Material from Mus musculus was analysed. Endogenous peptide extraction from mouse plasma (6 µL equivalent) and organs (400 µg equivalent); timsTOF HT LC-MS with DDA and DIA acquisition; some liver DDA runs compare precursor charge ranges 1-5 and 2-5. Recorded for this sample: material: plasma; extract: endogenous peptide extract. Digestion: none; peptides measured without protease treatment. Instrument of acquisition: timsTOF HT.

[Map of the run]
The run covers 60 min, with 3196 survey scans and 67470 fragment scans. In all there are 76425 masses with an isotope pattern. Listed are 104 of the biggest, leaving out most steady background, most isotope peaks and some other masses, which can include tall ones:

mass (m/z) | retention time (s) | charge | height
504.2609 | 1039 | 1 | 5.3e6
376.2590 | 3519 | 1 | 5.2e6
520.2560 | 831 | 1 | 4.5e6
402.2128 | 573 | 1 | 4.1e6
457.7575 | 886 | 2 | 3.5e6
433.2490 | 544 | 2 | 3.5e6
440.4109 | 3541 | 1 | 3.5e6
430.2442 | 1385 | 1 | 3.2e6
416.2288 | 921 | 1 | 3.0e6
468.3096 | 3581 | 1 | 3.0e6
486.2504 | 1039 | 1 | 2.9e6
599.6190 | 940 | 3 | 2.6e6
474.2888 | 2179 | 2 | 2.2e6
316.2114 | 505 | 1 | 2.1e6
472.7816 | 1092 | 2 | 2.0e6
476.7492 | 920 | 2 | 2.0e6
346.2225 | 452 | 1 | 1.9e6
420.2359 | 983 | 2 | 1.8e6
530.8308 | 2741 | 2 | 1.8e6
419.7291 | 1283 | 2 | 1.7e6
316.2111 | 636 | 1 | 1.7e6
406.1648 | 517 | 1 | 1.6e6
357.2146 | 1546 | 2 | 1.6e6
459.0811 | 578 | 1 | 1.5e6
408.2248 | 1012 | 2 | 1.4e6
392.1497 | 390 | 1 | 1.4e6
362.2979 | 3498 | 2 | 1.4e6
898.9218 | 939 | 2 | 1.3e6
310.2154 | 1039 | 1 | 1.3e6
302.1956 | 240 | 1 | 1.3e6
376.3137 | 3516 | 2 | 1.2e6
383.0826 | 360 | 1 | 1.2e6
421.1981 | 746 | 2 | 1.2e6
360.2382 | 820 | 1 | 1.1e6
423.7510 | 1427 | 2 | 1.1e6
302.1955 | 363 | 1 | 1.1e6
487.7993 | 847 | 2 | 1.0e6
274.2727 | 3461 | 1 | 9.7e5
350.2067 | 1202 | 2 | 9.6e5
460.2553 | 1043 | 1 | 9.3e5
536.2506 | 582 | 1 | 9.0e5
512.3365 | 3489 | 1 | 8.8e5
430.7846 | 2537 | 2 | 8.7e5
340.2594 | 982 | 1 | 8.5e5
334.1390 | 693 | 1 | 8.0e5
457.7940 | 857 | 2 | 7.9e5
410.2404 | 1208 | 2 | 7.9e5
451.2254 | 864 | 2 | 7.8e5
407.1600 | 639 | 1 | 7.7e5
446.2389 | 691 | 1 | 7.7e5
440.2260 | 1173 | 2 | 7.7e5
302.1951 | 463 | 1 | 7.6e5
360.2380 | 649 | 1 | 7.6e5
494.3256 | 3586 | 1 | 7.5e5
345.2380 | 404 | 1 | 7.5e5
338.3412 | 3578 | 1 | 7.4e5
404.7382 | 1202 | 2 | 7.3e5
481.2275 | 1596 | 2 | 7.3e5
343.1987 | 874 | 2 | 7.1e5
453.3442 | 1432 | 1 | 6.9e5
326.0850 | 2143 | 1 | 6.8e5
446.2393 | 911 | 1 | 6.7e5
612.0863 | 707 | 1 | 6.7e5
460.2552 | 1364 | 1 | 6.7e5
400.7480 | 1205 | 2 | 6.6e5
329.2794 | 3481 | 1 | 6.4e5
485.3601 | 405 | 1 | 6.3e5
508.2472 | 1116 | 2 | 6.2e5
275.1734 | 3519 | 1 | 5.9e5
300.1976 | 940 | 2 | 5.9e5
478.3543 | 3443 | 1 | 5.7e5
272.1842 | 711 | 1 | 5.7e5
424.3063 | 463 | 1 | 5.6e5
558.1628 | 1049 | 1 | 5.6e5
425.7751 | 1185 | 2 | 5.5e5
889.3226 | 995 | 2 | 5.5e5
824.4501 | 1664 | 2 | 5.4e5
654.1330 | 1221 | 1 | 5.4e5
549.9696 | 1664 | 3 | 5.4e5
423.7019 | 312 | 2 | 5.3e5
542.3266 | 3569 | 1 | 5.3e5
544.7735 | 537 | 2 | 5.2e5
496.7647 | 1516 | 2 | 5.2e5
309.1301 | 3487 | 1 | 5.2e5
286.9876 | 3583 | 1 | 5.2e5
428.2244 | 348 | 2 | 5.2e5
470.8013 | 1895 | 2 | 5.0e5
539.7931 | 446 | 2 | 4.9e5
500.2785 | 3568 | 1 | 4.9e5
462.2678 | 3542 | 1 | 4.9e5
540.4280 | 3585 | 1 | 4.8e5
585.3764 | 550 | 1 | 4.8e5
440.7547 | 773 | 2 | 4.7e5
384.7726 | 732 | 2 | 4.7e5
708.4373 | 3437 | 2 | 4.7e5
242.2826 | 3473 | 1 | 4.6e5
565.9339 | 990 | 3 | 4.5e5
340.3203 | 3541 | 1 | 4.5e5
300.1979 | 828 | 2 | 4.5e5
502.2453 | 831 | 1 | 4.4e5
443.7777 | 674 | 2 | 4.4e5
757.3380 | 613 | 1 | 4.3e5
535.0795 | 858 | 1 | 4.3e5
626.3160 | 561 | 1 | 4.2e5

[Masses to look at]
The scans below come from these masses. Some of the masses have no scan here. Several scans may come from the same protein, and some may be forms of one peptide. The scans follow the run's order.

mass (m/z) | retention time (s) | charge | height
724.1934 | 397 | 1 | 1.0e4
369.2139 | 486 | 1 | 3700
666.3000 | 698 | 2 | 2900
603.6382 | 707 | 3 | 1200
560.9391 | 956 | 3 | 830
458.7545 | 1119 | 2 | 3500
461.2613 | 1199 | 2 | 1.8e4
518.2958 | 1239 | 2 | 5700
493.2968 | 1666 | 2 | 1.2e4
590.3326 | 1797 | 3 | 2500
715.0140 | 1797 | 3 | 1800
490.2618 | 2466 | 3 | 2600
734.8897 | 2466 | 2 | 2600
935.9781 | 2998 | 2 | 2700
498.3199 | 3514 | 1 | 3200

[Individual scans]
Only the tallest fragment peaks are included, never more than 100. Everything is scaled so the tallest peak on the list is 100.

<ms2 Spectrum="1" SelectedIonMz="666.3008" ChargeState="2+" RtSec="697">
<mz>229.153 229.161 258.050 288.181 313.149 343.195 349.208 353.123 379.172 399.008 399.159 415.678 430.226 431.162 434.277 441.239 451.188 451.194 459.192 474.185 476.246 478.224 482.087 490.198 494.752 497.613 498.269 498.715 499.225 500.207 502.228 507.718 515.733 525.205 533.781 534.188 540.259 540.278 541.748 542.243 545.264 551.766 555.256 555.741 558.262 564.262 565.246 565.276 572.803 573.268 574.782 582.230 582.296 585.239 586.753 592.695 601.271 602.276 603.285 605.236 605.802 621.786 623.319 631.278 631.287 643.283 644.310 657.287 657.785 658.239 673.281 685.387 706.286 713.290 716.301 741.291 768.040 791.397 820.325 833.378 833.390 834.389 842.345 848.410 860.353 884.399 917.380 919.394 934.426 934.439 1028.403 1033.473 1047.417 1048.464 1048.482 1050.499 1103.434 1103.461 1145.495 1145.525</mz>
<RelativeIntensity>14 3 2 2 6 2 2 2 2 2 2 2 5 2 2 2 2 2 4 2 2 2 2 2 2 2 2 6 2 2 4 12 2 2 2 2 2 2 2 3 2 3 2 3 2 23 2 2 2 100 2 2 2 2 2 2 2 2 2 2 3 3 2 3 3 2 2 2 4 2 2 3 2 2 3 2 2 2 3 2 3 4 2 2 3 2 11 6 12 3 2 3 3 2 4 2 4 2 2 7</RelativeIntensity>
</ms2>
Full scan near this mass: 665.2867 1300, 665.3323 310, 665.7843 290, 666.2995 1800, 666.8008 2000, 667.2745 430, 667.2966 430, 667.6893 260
Interpretation: ADPNTCKGDSGGPL
Confidence in the match: 99%
Protein: Complement factor B (Cfb, P04186)
Labelled peaks: y2 at 229.15 | PNT internal at 313.15 | y4 at 343.20 | y5 at 430.23 | y11-H2O++ at 515.73 | y6 at 545.26 | y12-H2O++ at 564.26 | y12++ at 573.27 | PNTCKG internal at 601.27 | y7 at 602.28 | parent-H2O++ at 657.29 | parent-NH3++ at 657.79 | b7-NH3 at 713.29 | y9 at 833.38 | y10 at 934.43 | b11-H2O at 1028.40 | y11 at 1048.46 | b12 at 1103.43 | y12 at 1145.53

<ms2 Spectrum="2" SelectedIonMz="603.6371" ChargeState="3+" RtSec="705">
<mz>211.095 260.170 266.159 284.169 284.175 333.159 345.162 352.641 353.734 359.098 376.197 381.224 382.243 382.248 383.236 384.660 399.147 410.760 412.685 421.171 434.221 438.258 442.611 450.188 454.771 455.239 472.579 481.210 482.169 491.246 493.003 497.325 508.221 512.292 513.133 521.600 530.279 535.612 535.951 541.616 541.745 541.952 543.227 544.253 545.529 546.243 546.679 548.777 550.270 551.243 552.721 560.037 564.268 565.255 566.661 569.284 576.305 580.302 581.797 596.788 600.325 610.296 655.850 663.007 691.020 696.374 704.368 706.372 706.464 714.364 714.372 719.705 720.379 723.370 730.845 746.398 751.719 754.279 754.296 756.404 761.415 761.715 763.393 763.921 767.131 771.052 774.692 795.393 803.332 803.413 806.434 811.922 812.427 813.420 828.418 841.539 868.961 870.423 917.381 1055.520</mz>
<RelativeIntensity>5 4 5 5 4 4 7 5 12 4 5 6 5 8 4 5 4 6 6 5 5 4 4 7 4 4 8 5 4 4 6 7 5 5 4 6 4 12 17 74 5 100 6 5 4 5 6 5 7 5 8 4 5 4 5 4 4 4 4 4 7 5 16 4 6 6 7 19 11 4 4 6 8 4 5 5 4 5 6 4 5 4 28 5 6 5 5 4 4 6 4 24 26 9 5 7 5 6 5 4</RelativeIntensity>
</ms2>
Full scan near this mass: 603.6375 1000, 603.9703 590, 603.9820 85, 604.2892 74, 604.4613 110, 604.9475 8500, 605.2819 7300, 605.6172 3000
Interpretation: ADPNTCKGDSGGPLIVHK
Confidence in the match: 99%
Protein: Complement factor B (Cfb, P04186)
Labelled peaks: y2-H2O at 266.16 | y2 at 284.17 | y6++ at 353.73 | y7++ at 382.24 | y3 at 383.24 | y8++ at 410.76 | b5-H2O at 481.21 | y16+++ at 541.62 | y16+++ isotope at 541.95 | b12-H2O++ at 543.23 | y13++ at 655.85 | y14++ at 706.37 | y6 at 706.46 | y15++ at 763.39 | y16-NH3++ at 803.41 | y16++ at 811.92 | y16++ isotope at 812.43

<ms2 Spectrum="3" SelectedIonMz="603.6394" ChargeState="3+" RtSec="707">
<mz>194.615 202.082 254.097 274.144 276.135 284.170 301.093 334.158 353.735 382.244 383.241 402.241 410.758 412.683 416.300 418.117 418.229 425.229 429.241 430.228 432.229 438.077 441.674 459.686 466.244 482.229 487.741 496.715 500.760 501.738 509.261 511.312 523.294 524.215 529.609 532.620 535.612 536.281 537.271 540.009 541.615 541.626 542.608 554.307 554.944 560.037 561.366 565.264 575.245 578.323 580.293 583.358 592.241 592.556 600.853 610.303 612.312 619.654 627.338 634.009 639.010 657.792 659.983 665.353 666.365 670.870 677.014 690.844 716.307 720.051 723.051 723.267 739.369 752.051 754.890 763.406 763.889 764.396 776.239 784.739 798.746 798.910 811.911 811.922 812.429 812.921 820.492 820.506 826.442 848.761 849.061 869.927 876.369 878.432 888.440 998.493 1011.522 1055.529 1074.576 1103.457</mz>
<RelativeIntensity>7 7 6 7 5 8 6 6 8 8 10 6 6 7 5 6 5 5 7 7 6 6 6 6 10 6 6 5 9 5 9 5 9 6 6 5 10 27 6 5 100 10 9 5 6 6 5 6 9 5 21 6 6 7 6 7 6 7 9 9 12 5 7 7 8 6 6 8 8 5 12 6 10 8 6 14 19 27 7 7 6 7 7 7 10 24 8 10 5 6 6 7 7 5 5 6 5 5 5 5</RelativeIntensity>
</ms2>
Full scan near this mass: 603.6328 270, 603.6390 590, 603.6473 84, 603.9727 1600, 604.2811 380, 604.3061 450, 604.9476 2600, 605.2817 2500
The same precursor as scan 2 and at about the same time. Recurring here: that scan's y2, y3, y6++, y7++, y8++, y15++, y16++ and y16+++.
Interpretation: ADPNTCKGDSGGPLIVHK
Confidence in the match: 90%
Protein: Complement factor B (Cfb, P04186)
Labelled peaks: y2 at 284.17 | y6++ at 353.74 | y7++ at 382.24 | y3 at 383.24 | y8-NH3++ at 402.24 | y8++ at 410.76 | y16+++ at 541.62 | b13-NH3++ at 592.24 | y15-NH3++ at 754.89 | y15++ at 763.41 | y16++ at 811.92 | y16++ isotope at 812.43 | y8 at 820.51 | b12 at 1103.46

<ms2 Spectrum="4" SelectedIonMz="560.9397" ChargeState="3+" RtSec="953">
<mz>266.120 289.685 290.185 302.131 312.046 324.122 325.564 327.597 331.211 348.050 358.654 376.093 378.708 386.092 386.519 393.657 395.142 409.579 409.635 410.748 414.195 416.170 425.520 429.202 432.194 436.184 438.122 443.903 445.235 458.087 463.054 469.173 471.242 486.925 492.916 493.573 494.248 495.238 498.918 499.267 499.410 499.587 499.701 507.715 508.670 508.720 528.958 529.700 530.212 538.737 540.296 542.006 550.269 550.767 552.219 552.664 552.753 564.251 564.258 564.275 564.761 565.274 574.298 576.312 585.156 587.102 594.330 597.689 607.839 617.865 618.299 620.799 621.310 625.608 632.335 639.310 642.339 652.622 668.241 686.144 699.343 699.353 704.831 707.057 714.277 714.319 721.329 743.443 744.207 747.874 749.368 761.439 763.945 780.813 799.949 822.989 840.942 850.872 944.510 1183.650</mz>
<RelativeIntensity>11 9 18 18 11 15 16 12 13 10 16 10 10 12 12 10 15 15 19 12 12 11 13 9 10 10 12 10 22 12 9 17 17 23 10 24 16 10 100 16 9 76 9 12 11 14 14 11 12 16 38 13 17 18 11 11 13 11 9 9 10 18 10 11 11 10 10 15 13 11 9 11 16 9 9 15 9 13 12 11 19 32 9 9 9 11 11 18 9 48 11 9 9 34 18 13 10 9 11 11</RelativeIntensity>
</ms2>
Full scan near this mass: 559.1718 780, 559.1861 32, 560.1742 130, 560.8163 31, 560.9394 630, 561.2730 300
Interpretation: ADPNTCKGDSGGPLIVH
Confidence in the match: 50%
Protein: Complement factor B (Cfb, P04186), if the peptide is right
Labelled peaks: y5++ at 289.69 | y15+++ at 498.92 | y11++ at 540.30 | b12++ at 552.22 | y14++ at 699.34 | b15-H2O++ at 704.83 | y15++ at 747.87 | y8-H2O at 761.44

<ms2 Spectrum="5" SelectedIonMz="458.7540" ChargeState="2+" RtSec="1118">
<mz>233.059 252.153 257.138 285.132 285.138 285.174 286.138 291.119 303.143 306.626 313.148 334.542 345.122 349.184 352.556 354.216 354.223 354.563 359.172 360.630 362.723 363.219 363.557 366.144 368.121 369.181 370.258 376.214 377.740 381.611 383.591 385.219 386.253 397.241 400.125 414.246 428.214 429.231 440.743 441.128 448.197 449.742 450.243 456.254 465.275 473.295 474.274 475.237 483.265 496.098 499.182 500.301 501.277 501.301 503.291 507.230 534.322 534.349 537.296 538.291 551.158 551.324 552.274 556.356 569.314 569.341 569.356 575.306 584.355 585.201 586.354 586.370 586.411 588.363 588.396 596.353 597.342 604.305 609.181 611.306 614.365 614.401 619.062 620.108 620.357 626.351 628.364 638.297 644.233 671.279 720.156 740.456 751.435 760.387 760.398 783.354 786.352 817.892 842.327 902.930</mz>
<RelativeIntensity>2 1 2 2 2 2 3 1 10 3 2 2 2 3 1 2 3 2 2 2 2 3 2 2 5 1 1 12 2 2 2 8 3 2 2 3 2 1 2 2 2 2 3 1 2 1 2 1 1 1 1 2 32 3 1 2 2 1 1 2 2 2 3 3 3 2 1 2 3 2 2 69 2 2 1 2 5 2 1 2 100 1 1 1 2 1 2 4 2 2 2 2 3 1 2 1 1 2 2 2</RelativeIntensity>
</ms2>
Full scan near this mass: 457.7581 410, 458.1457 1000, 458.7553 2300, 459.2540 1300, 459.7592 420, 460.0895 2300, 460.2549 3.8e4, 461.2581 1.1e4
Interpretation: RGVTSLHF
Confidence in the match: 99%
Protein: WD repeat domain phosphoinositide-interacting protein 4 (Wdr45, Q91VM3)
Labelled peaks: y2-H2O at 285.13 | y2 at 303.14 | b7++ at 376.21 | a4 at 386.25 | b4 at 414.25 | parent-H2O++ at 449.74 | parent-NH3++ at 450.24 | b5-H2O at 483.27 | b5 at 501.28 | a6 at 586.37 | b6-H2O at 596.35 | b6-NH3 at 597.34 | y5 at 604.31 | b6 at 614.37 | b7 at 751.44 | y7 at 760.40

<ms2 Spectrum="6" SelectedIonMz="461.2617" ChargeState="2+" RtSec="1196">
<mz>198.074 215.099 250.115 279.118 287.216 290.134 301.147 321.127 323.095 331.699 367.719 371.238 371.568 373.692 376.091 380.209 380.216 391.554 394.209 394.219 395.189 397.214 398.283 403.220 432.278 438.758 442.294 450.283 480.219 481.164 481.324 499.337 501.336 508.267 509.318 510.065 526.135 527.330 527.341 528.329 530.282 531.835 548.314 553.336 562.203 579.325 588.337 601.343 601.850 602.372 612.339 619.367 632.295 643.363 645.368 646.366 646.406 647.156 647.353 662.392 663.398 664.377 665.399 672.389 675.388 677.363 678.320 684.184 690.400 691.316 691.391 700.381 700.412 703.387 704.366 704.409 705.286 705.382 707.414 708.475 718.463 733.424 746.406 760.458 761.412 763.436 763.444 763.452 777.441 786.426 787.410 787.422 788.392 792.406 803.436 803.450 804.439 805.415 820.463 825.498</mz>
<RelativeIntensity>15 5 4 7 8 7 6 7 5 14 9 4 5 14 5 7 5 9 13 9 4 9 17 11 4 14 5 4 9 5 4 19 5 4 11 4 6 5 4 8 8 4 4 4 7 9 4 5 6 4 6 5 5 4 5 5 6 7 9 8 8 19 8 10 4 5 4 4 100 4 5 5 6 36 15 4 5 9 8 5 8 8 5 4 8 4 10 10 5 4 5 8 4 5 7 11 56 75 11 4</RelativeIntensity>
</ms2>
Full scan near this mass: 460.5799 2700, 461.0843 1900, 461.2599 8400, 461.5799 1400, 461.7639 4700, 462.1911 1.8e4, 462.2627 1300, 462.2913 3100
Interpretation: TGVRIYNV
Confidence in the match: 99%
Protein: WD repeat domain phosphoinositide-interacting protein 4 (Wdr45, Q91VM3)
Labelled peaks: y2-NH3 at 215.10 | b7-NH3++ at 394.21 | y3 at 395.19 | b4-NH3 at 397.21 | a5 at 499.34 | y4 at 508.27 | b5-H2O at 509.32 | b5 at 527.33 | y5-NH3 at 647.35 | y5 at 664.38 | b6-H2O at 672.39 | b6 at 690.40 | y6-NH3 at 746.41 | y6 at 763.44 | b7-H2O at 786.43 | b7-NH3 at 787.41 | y7-NH3 at 803.44 | b7 at 804.44 | y7 at 820.46

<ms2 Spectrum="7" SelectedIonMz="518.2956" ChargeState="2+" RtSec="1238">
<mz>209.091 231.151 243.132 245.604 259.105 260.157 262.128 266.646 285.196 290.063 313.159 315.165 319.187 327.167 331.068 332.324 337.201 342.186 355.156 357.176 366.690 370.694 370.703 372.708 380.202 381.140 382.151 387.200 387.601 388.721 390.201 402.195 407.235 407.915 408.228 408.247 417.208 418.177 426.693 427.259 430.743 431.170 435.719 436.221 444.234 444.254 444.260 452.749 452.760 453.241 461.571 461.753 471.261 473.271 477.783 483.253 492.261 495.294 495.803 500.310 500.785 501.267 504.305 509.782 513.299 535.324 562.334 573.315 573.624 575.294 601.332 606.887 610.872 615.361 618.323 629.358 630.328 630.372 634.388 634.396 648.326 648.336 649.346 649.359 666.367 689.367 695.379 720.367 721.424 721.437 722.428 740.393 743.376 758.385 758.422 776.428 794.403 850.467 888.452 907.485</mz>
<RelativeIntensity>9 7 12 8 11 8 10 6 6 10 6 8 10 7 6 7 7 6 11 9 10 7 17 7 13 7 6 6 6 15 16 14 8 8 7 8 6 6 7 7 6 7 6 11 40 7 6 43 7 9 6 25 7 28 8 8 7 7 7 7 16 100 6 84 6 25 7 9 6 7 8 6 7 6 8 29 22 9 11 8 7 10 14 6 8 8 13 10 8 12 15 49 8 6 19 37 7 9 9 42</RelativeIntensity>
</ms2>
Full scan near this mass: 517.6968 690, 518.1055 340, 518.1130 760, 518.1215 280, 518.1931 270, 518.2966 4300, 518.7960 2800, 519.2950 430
Interpretation: KGESVKFQL
Confidence in the match: 99%
Protein: Cold shock domain-containing protein E1 (Csde1, Q91W50)
Labelled peaks: y2-NH3 at 243.13 | y2 at 260.16 | b3 at 315.17 | b7-NH3++ at 380.20 | b7++ at 388.72 | y3-NH3 at 390.20 | b4 at 402.20 | y3 at 407.24 | b8-NH3++ at 444.23 | b8++ at 452.75 | a5 at 473.27 | b5-H2O at 483.25 | b5 at 501.27 | parent-NH3++ at 509.78 | y4 at 535.32 | b6 at 629.36 | y5 at 634.39 | y6 at 721.42 | b7-H2O at 758.42 | b7 at 776.43 | y7 at 850.47 | y8 at 907.49

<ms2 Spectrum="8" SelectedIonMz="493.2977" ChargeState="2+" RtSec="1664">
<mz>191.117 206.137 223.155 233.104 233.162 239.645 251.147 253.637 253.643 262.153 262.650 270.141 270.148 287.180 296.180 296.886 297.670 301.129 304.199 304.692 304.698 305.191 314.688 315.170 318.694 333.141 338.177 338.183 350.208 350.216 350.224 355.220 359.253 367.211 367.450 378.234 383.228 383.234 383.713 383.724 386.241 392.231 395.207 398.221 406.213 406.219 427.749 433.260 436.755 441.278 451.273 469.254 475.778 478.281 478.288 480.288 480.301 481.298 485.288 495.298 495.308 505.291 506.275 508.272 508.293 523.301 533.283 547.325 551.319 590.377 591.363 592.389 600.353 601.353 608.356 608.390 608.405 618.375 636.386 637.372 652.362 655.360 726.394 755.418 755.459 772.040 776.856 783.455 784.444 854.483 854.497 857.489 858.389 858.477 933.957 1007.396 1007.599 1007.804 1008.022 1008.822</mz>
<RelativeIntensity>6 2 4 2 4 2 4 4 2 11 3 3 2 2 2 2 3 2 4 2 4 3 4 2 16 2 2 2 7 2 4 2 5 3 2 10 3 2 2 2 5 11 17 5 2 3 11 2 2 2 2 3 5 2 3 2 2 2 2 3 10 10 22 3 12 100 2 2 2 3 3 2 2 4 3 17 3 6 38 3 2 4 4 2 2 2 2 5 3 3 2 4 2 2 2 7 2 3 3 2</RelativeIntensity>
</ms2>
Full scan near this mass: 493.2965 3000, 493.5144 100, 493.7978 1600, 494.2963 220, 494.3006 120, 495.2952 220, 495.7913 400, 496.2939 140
Interpretation: KGTVHIFAL
Confidence in the match: 95%
Protein: WD repeat domain phosphoinositide-interacting protein 4 (Wdr45, Q91VM3)
Labelled peaks: b5-NH3++ at 253.64 | b5++ at 262.15 | b3-NH3 at 270.15 | b6++ at 318.69 | TVH internal at 338.18 | y3 at 350.21 | y6++ at 350.22 | b7-H2O++ at 383.23 | b7-NH3++ at 383.71 | b4 at 386.24 | b7++ at 392.23 | GTVH internal at 395.21 | HIF internal at 398.22 | b8++ at 427.75 | HIFA internal at 469.25 | a5 at 495.31 | b5-H2O at 505.29 | b5-NH3 at 506.28 | b5 at 523.30 | y5 at 600.35 | a6 at 608.39 | b6-H2O at 618.38 | b6 at 636.39 | a7 at 755.46 | b7 at 783.46 | b8 at 854.48 | y8 at 857.49

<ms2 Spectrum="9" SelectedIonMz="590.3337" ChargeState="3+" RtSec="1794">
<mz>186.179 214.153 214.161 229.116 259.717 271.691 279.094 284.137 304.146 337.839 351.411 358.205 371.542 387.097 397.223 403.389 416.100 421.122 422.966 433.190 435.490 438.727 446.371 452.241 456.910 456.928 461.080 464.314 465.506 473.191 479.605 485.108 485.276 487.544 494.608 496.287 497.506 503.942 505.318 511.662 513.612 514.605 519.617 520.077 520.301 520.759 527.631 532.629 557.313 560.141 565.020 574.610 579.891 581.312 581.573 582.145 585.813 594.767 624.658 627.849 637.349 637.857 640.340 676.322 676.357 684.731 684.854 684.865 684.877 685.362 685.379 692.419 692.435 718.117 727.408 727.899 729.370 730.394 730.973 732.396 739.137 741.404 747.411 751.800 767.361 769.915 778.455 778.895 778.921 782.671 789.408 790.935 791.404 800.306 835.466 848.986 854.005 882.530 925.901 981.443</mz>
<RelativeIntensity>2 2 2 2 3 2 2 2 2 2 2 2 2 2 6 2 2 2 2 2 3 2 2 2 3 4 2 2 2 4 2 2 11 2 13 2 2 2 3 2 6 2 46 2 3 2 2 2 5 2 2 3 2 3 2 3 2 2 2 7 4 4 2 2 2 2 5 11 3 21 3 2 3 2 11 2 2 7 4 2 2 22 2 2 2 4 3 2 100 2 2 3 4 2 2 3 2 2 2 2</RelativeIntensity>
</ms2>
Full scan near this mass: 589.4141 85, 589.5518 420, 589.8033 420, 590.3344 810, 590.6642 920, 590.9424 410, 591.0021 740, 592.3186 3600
Interpretation: VLPWLKDKLKDEDLG
Confidence in the match: 99%
Protein: Complement factor B (Cfb, P04186)
Labelled peaks: y3 at 304.15 | LPW internal at 397.22 | y4 at 433.19 | DEDL internal at 473.19 | b4 at 496.29 | y13+++ at 519.62 | y14+++ at 557.31 | y11++ at 637.35 | y11++ isotope at 637.86 | PWLKD internal at 640.34 | y6 at 676.32 | y12++ at 730.39 | y13-H2O++ at 769.92 | y13++ at 778.92 | y7 at 789.41 | b13++ at 790.94 | y14++ at 835.47

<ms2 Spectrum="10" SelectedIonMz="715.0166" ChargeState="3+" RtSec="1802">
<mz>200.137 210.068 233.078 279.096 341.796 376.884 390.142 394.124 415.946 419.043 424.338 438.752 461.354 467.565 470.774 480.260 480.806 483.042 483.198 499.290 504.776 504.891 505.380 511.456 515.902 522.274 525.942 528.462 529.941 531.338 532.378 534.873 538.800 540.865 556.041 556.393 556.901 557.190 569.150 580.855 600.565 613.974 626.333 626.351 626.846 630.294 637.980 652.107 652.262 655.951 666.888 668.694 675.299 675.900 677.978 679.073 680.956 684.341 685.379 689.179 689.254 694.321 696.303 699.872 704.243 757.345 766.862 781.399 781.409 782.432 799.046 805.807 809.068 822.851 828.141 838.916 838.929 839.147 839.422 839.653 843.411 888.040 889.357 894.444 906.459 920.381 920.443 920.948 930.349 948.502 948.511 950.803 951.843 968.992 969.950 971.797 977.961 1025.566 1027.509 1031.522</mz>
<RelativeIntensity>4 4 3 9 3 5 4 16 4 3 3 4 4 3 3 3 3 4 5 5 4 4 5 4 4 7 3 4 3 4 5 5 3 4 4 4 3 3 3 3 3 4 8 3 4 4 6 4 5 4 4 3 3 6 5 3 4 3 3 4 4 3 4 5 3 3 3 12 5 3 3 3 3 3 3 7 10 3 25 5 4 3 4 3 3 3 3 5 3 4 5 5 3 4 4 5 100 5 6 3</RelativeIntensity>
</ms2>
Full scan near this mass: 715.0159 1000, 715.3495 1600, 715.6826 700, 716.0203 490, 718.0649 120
Interpretation: NINGKKAEGIPEFYDYDVA
Confidence in the match: 90%
Protein: Complement factor B (Cfb, P04186)
Labelled peaks: a2 at 200.14 | DYD internal at 394.12 | b10-NH3++ at 504.78 | YDYD internal at 557.19 | b12++ at 626.33 | PEFYD internal at 652.26 | b13++ at 699.87 | b14++ at 781.41 | b15++ at 838.92 | b16++ at 920.44 | b16++ isotope at 920.95 | b17++ at 977.96 | b10 at 1025.57 | b18++ at 1027.51

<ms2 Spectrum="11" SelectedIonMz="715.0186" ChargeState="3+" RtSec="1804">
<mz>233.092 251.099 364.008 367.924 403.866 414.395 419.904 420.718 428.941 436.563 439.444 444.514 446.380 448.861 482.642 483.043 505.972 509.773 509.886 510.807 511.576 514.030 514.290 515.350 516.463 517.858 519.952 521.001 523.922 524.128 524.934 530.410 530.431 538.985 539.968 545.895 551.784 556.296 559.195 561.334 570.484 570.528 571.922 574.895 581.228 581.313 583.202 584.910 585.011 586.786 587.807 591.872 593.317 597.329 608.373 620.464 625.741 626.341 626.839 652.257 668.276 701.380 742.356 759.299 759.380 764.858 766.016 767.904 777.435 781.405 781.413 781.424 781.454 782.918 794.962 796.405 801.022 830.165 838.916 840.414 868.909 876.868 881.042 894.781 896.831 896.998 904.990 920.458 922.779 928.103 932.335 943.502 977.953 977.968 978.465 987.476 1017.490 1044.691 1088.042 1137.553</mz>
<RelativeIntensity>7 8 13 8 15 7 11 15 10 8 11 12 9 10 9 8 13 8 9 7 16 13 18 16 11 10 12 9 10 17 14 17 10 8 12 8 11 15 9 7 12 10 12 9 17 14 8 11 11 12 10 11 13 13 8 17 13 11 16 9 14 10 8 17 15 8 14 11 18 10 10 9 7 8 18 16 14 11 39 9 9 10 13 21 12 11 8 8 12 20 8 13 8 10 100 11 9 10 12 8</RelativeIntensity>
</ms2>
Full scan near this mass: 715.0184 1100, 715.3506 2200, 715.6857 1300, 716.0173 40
The same precursor as scan 10 and at about the same time. Shared peaks include scan 10's b12++, b14++, b15++, b16++ and b17++.
Interpretation: NINGKKAEGIPEFYDYDVA
Confidence in the match: 90%
Protein: Complement factor B (Cfb, P04186)
Labelled peaks: b12++ at 626.34 | b12++ isotope at 626.84 | b14++ at 781.41 | b15++ at 838.92 | b16++ at 920.46 | b17++ at 977.97

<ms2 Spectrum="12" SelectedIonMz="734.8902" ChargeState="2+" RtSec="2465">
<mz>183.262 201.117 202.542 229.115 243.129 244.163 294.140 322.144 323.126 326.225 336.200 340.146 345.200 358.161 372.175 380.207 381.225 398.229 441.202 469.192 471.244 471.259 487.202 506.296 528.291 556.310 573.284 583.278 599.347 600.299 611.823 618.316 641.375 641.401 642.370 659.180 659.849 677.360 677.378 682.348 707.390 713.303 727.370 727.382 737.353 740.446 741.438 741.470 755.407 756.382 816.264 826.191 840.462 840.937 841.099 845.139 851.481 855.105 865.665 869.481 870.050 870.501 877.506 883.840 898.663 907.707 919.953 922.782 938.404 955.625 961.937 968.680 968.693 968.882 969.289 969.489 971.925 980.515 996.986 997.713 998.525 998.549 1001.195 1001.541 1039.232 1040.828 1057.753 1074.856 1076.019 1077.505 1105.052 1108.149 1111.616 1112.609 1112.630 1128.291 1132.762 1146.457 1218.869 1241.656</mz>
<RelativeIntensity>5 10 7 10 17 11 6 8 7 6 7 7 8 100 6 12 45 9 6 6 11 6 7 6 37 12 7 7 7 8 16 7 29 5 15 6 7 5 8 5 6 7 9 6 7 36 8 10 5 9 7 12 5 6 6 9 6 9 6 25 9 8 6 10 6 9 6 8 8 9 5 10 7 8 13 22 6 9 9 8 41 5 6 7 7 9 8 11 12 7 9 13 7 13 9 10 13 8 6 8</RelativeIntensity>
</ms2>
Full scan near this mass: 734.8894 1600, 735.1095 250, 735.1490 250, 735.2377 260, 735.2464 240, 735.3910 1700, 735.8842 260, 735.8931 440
Interpretation: DLEIEEVLFHPK
Confidence in the match: 99%
Protein: Complement factor B (Cfb, P04186)
Labelled peaks: b2 at 229.12 | y2 at 244.16 | b3-H2O at 340.15 | b3 at 358.16 | EIE internal at 372.18 | y3 at 381.23 | b4 at 471.24 | y4 at 528.29 | y9++ at 556.31 | y10-H2O++ at 611.82 | y5 at 641.38 | y11++ at 677.38 | y6 at 740.45 | y7-H2O at 851.48 | y7 at 869.48 | y8-H2O at 980.52 | y8 at 998.53 | y9 at 1111.62

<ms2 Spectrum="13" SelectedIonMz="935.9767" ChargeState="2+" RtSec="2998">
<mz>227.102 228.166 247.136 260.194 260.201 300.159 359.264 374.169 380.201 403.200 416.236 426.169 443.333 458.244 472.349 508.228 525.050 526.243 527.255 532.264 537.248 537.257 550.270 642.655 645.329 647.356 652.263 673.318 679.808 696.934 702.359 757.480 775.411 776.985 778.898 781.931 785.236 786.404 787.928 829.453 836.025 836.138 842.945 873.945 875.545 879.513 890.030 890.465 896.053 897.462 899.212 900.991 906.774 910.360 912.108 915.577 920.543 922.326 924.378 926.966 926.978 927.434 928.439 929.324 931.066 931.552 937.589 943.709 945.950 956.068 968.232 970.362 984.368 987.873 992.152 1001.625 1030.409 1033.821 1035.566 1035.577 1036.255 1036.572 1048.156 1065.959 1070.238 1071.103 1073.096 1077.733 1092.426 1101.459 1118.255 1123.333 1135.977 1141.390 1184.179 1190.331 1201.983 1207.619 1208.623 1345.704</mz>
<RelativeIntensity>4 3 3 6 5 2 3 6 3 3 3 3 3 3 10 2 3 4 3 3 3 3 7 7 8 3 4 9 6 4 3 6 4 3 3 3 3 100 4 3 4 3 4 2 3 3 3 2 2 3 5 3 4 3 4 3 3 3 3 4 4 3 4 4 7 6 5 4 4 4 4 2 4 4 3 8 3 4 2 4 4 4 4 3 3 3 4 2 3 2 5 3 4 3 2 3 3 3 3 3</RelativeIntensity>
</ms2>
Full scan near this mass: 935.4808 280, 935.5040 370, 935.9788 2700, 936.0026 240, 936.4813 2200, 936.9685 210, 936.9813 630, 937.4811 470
Interpretation: EGIPEFYDYDVALVKL
Confidence in the match: 99%
Protein: Complement factor B (Cfb, P04186)
Labelled peaks: y2 at 260.19 | b3 at 300.16 | y3 at 359.26 | PEF internal at 374.17 | FYD internal at 426.17 | y4 at 472.35 | PEFYD internal at 652.26 | b6 at 673.32 | y7 at 757.48 | y13++ at 786.40 | y14++ at 842.95 | y8 at 920.54 | parent-H2O++ at 926.98 | y9 at 1035.58 | y9 isotope at 1036.57 | y11 at 1345.70

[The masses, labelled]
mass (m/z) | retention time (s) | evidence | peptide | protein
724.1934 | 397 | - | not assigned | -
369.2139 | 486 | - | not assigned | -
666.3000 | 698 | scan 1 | ADPNTCKGDSGGPL | Cfb
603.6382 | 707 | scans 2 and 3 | ADPNTCKGDSGGPLIVHK | Cfb
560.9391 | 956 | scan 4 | ADPNTCKGDSGGPLIVH (only a guess) | Cfb, if the peptide is right
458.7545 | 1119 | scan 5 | RGVTSLHF | Wdr45
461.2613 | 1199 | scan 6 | TGVRIYNV | Wdr45
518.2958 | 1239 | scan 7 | KGESVKFQL | Csde1
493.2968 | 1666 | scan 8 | KGTVHIFAL | Wdr45
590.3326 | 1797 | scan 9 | VLPWLKDKLKDEDLG | Cfb
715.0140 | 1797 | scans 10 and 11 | NINGKKAEGIPEFYDYDVA | Cfb
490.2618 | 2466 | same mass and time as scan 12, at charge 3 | DLEIEEVLFHPK | Cfb
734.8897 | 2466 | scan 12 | DLEIEEVLFHPK | Cfb
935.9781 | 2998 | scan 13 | EGIPEFYDYDVALVKL | Cfb
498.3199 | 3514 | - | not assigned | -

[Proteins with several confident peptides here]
- Scans 1, 2, 3, 9, 10, 11, 12 and 13: 6 peptides of Complement factor B (Cfb, P04186). These scans cover residues 544-555, 557-579, 687-704 and 745-759 of its 761 residues. Scan 4 may belong here too.
- Scans 5, 6 and 8: 3 peptides of WD repeat domain phosphoinositide-interacting protein 4 (Wdr45, Q91VM3). These scans cover residues 7-14, 27-34 and 258-266 of its 360 residues.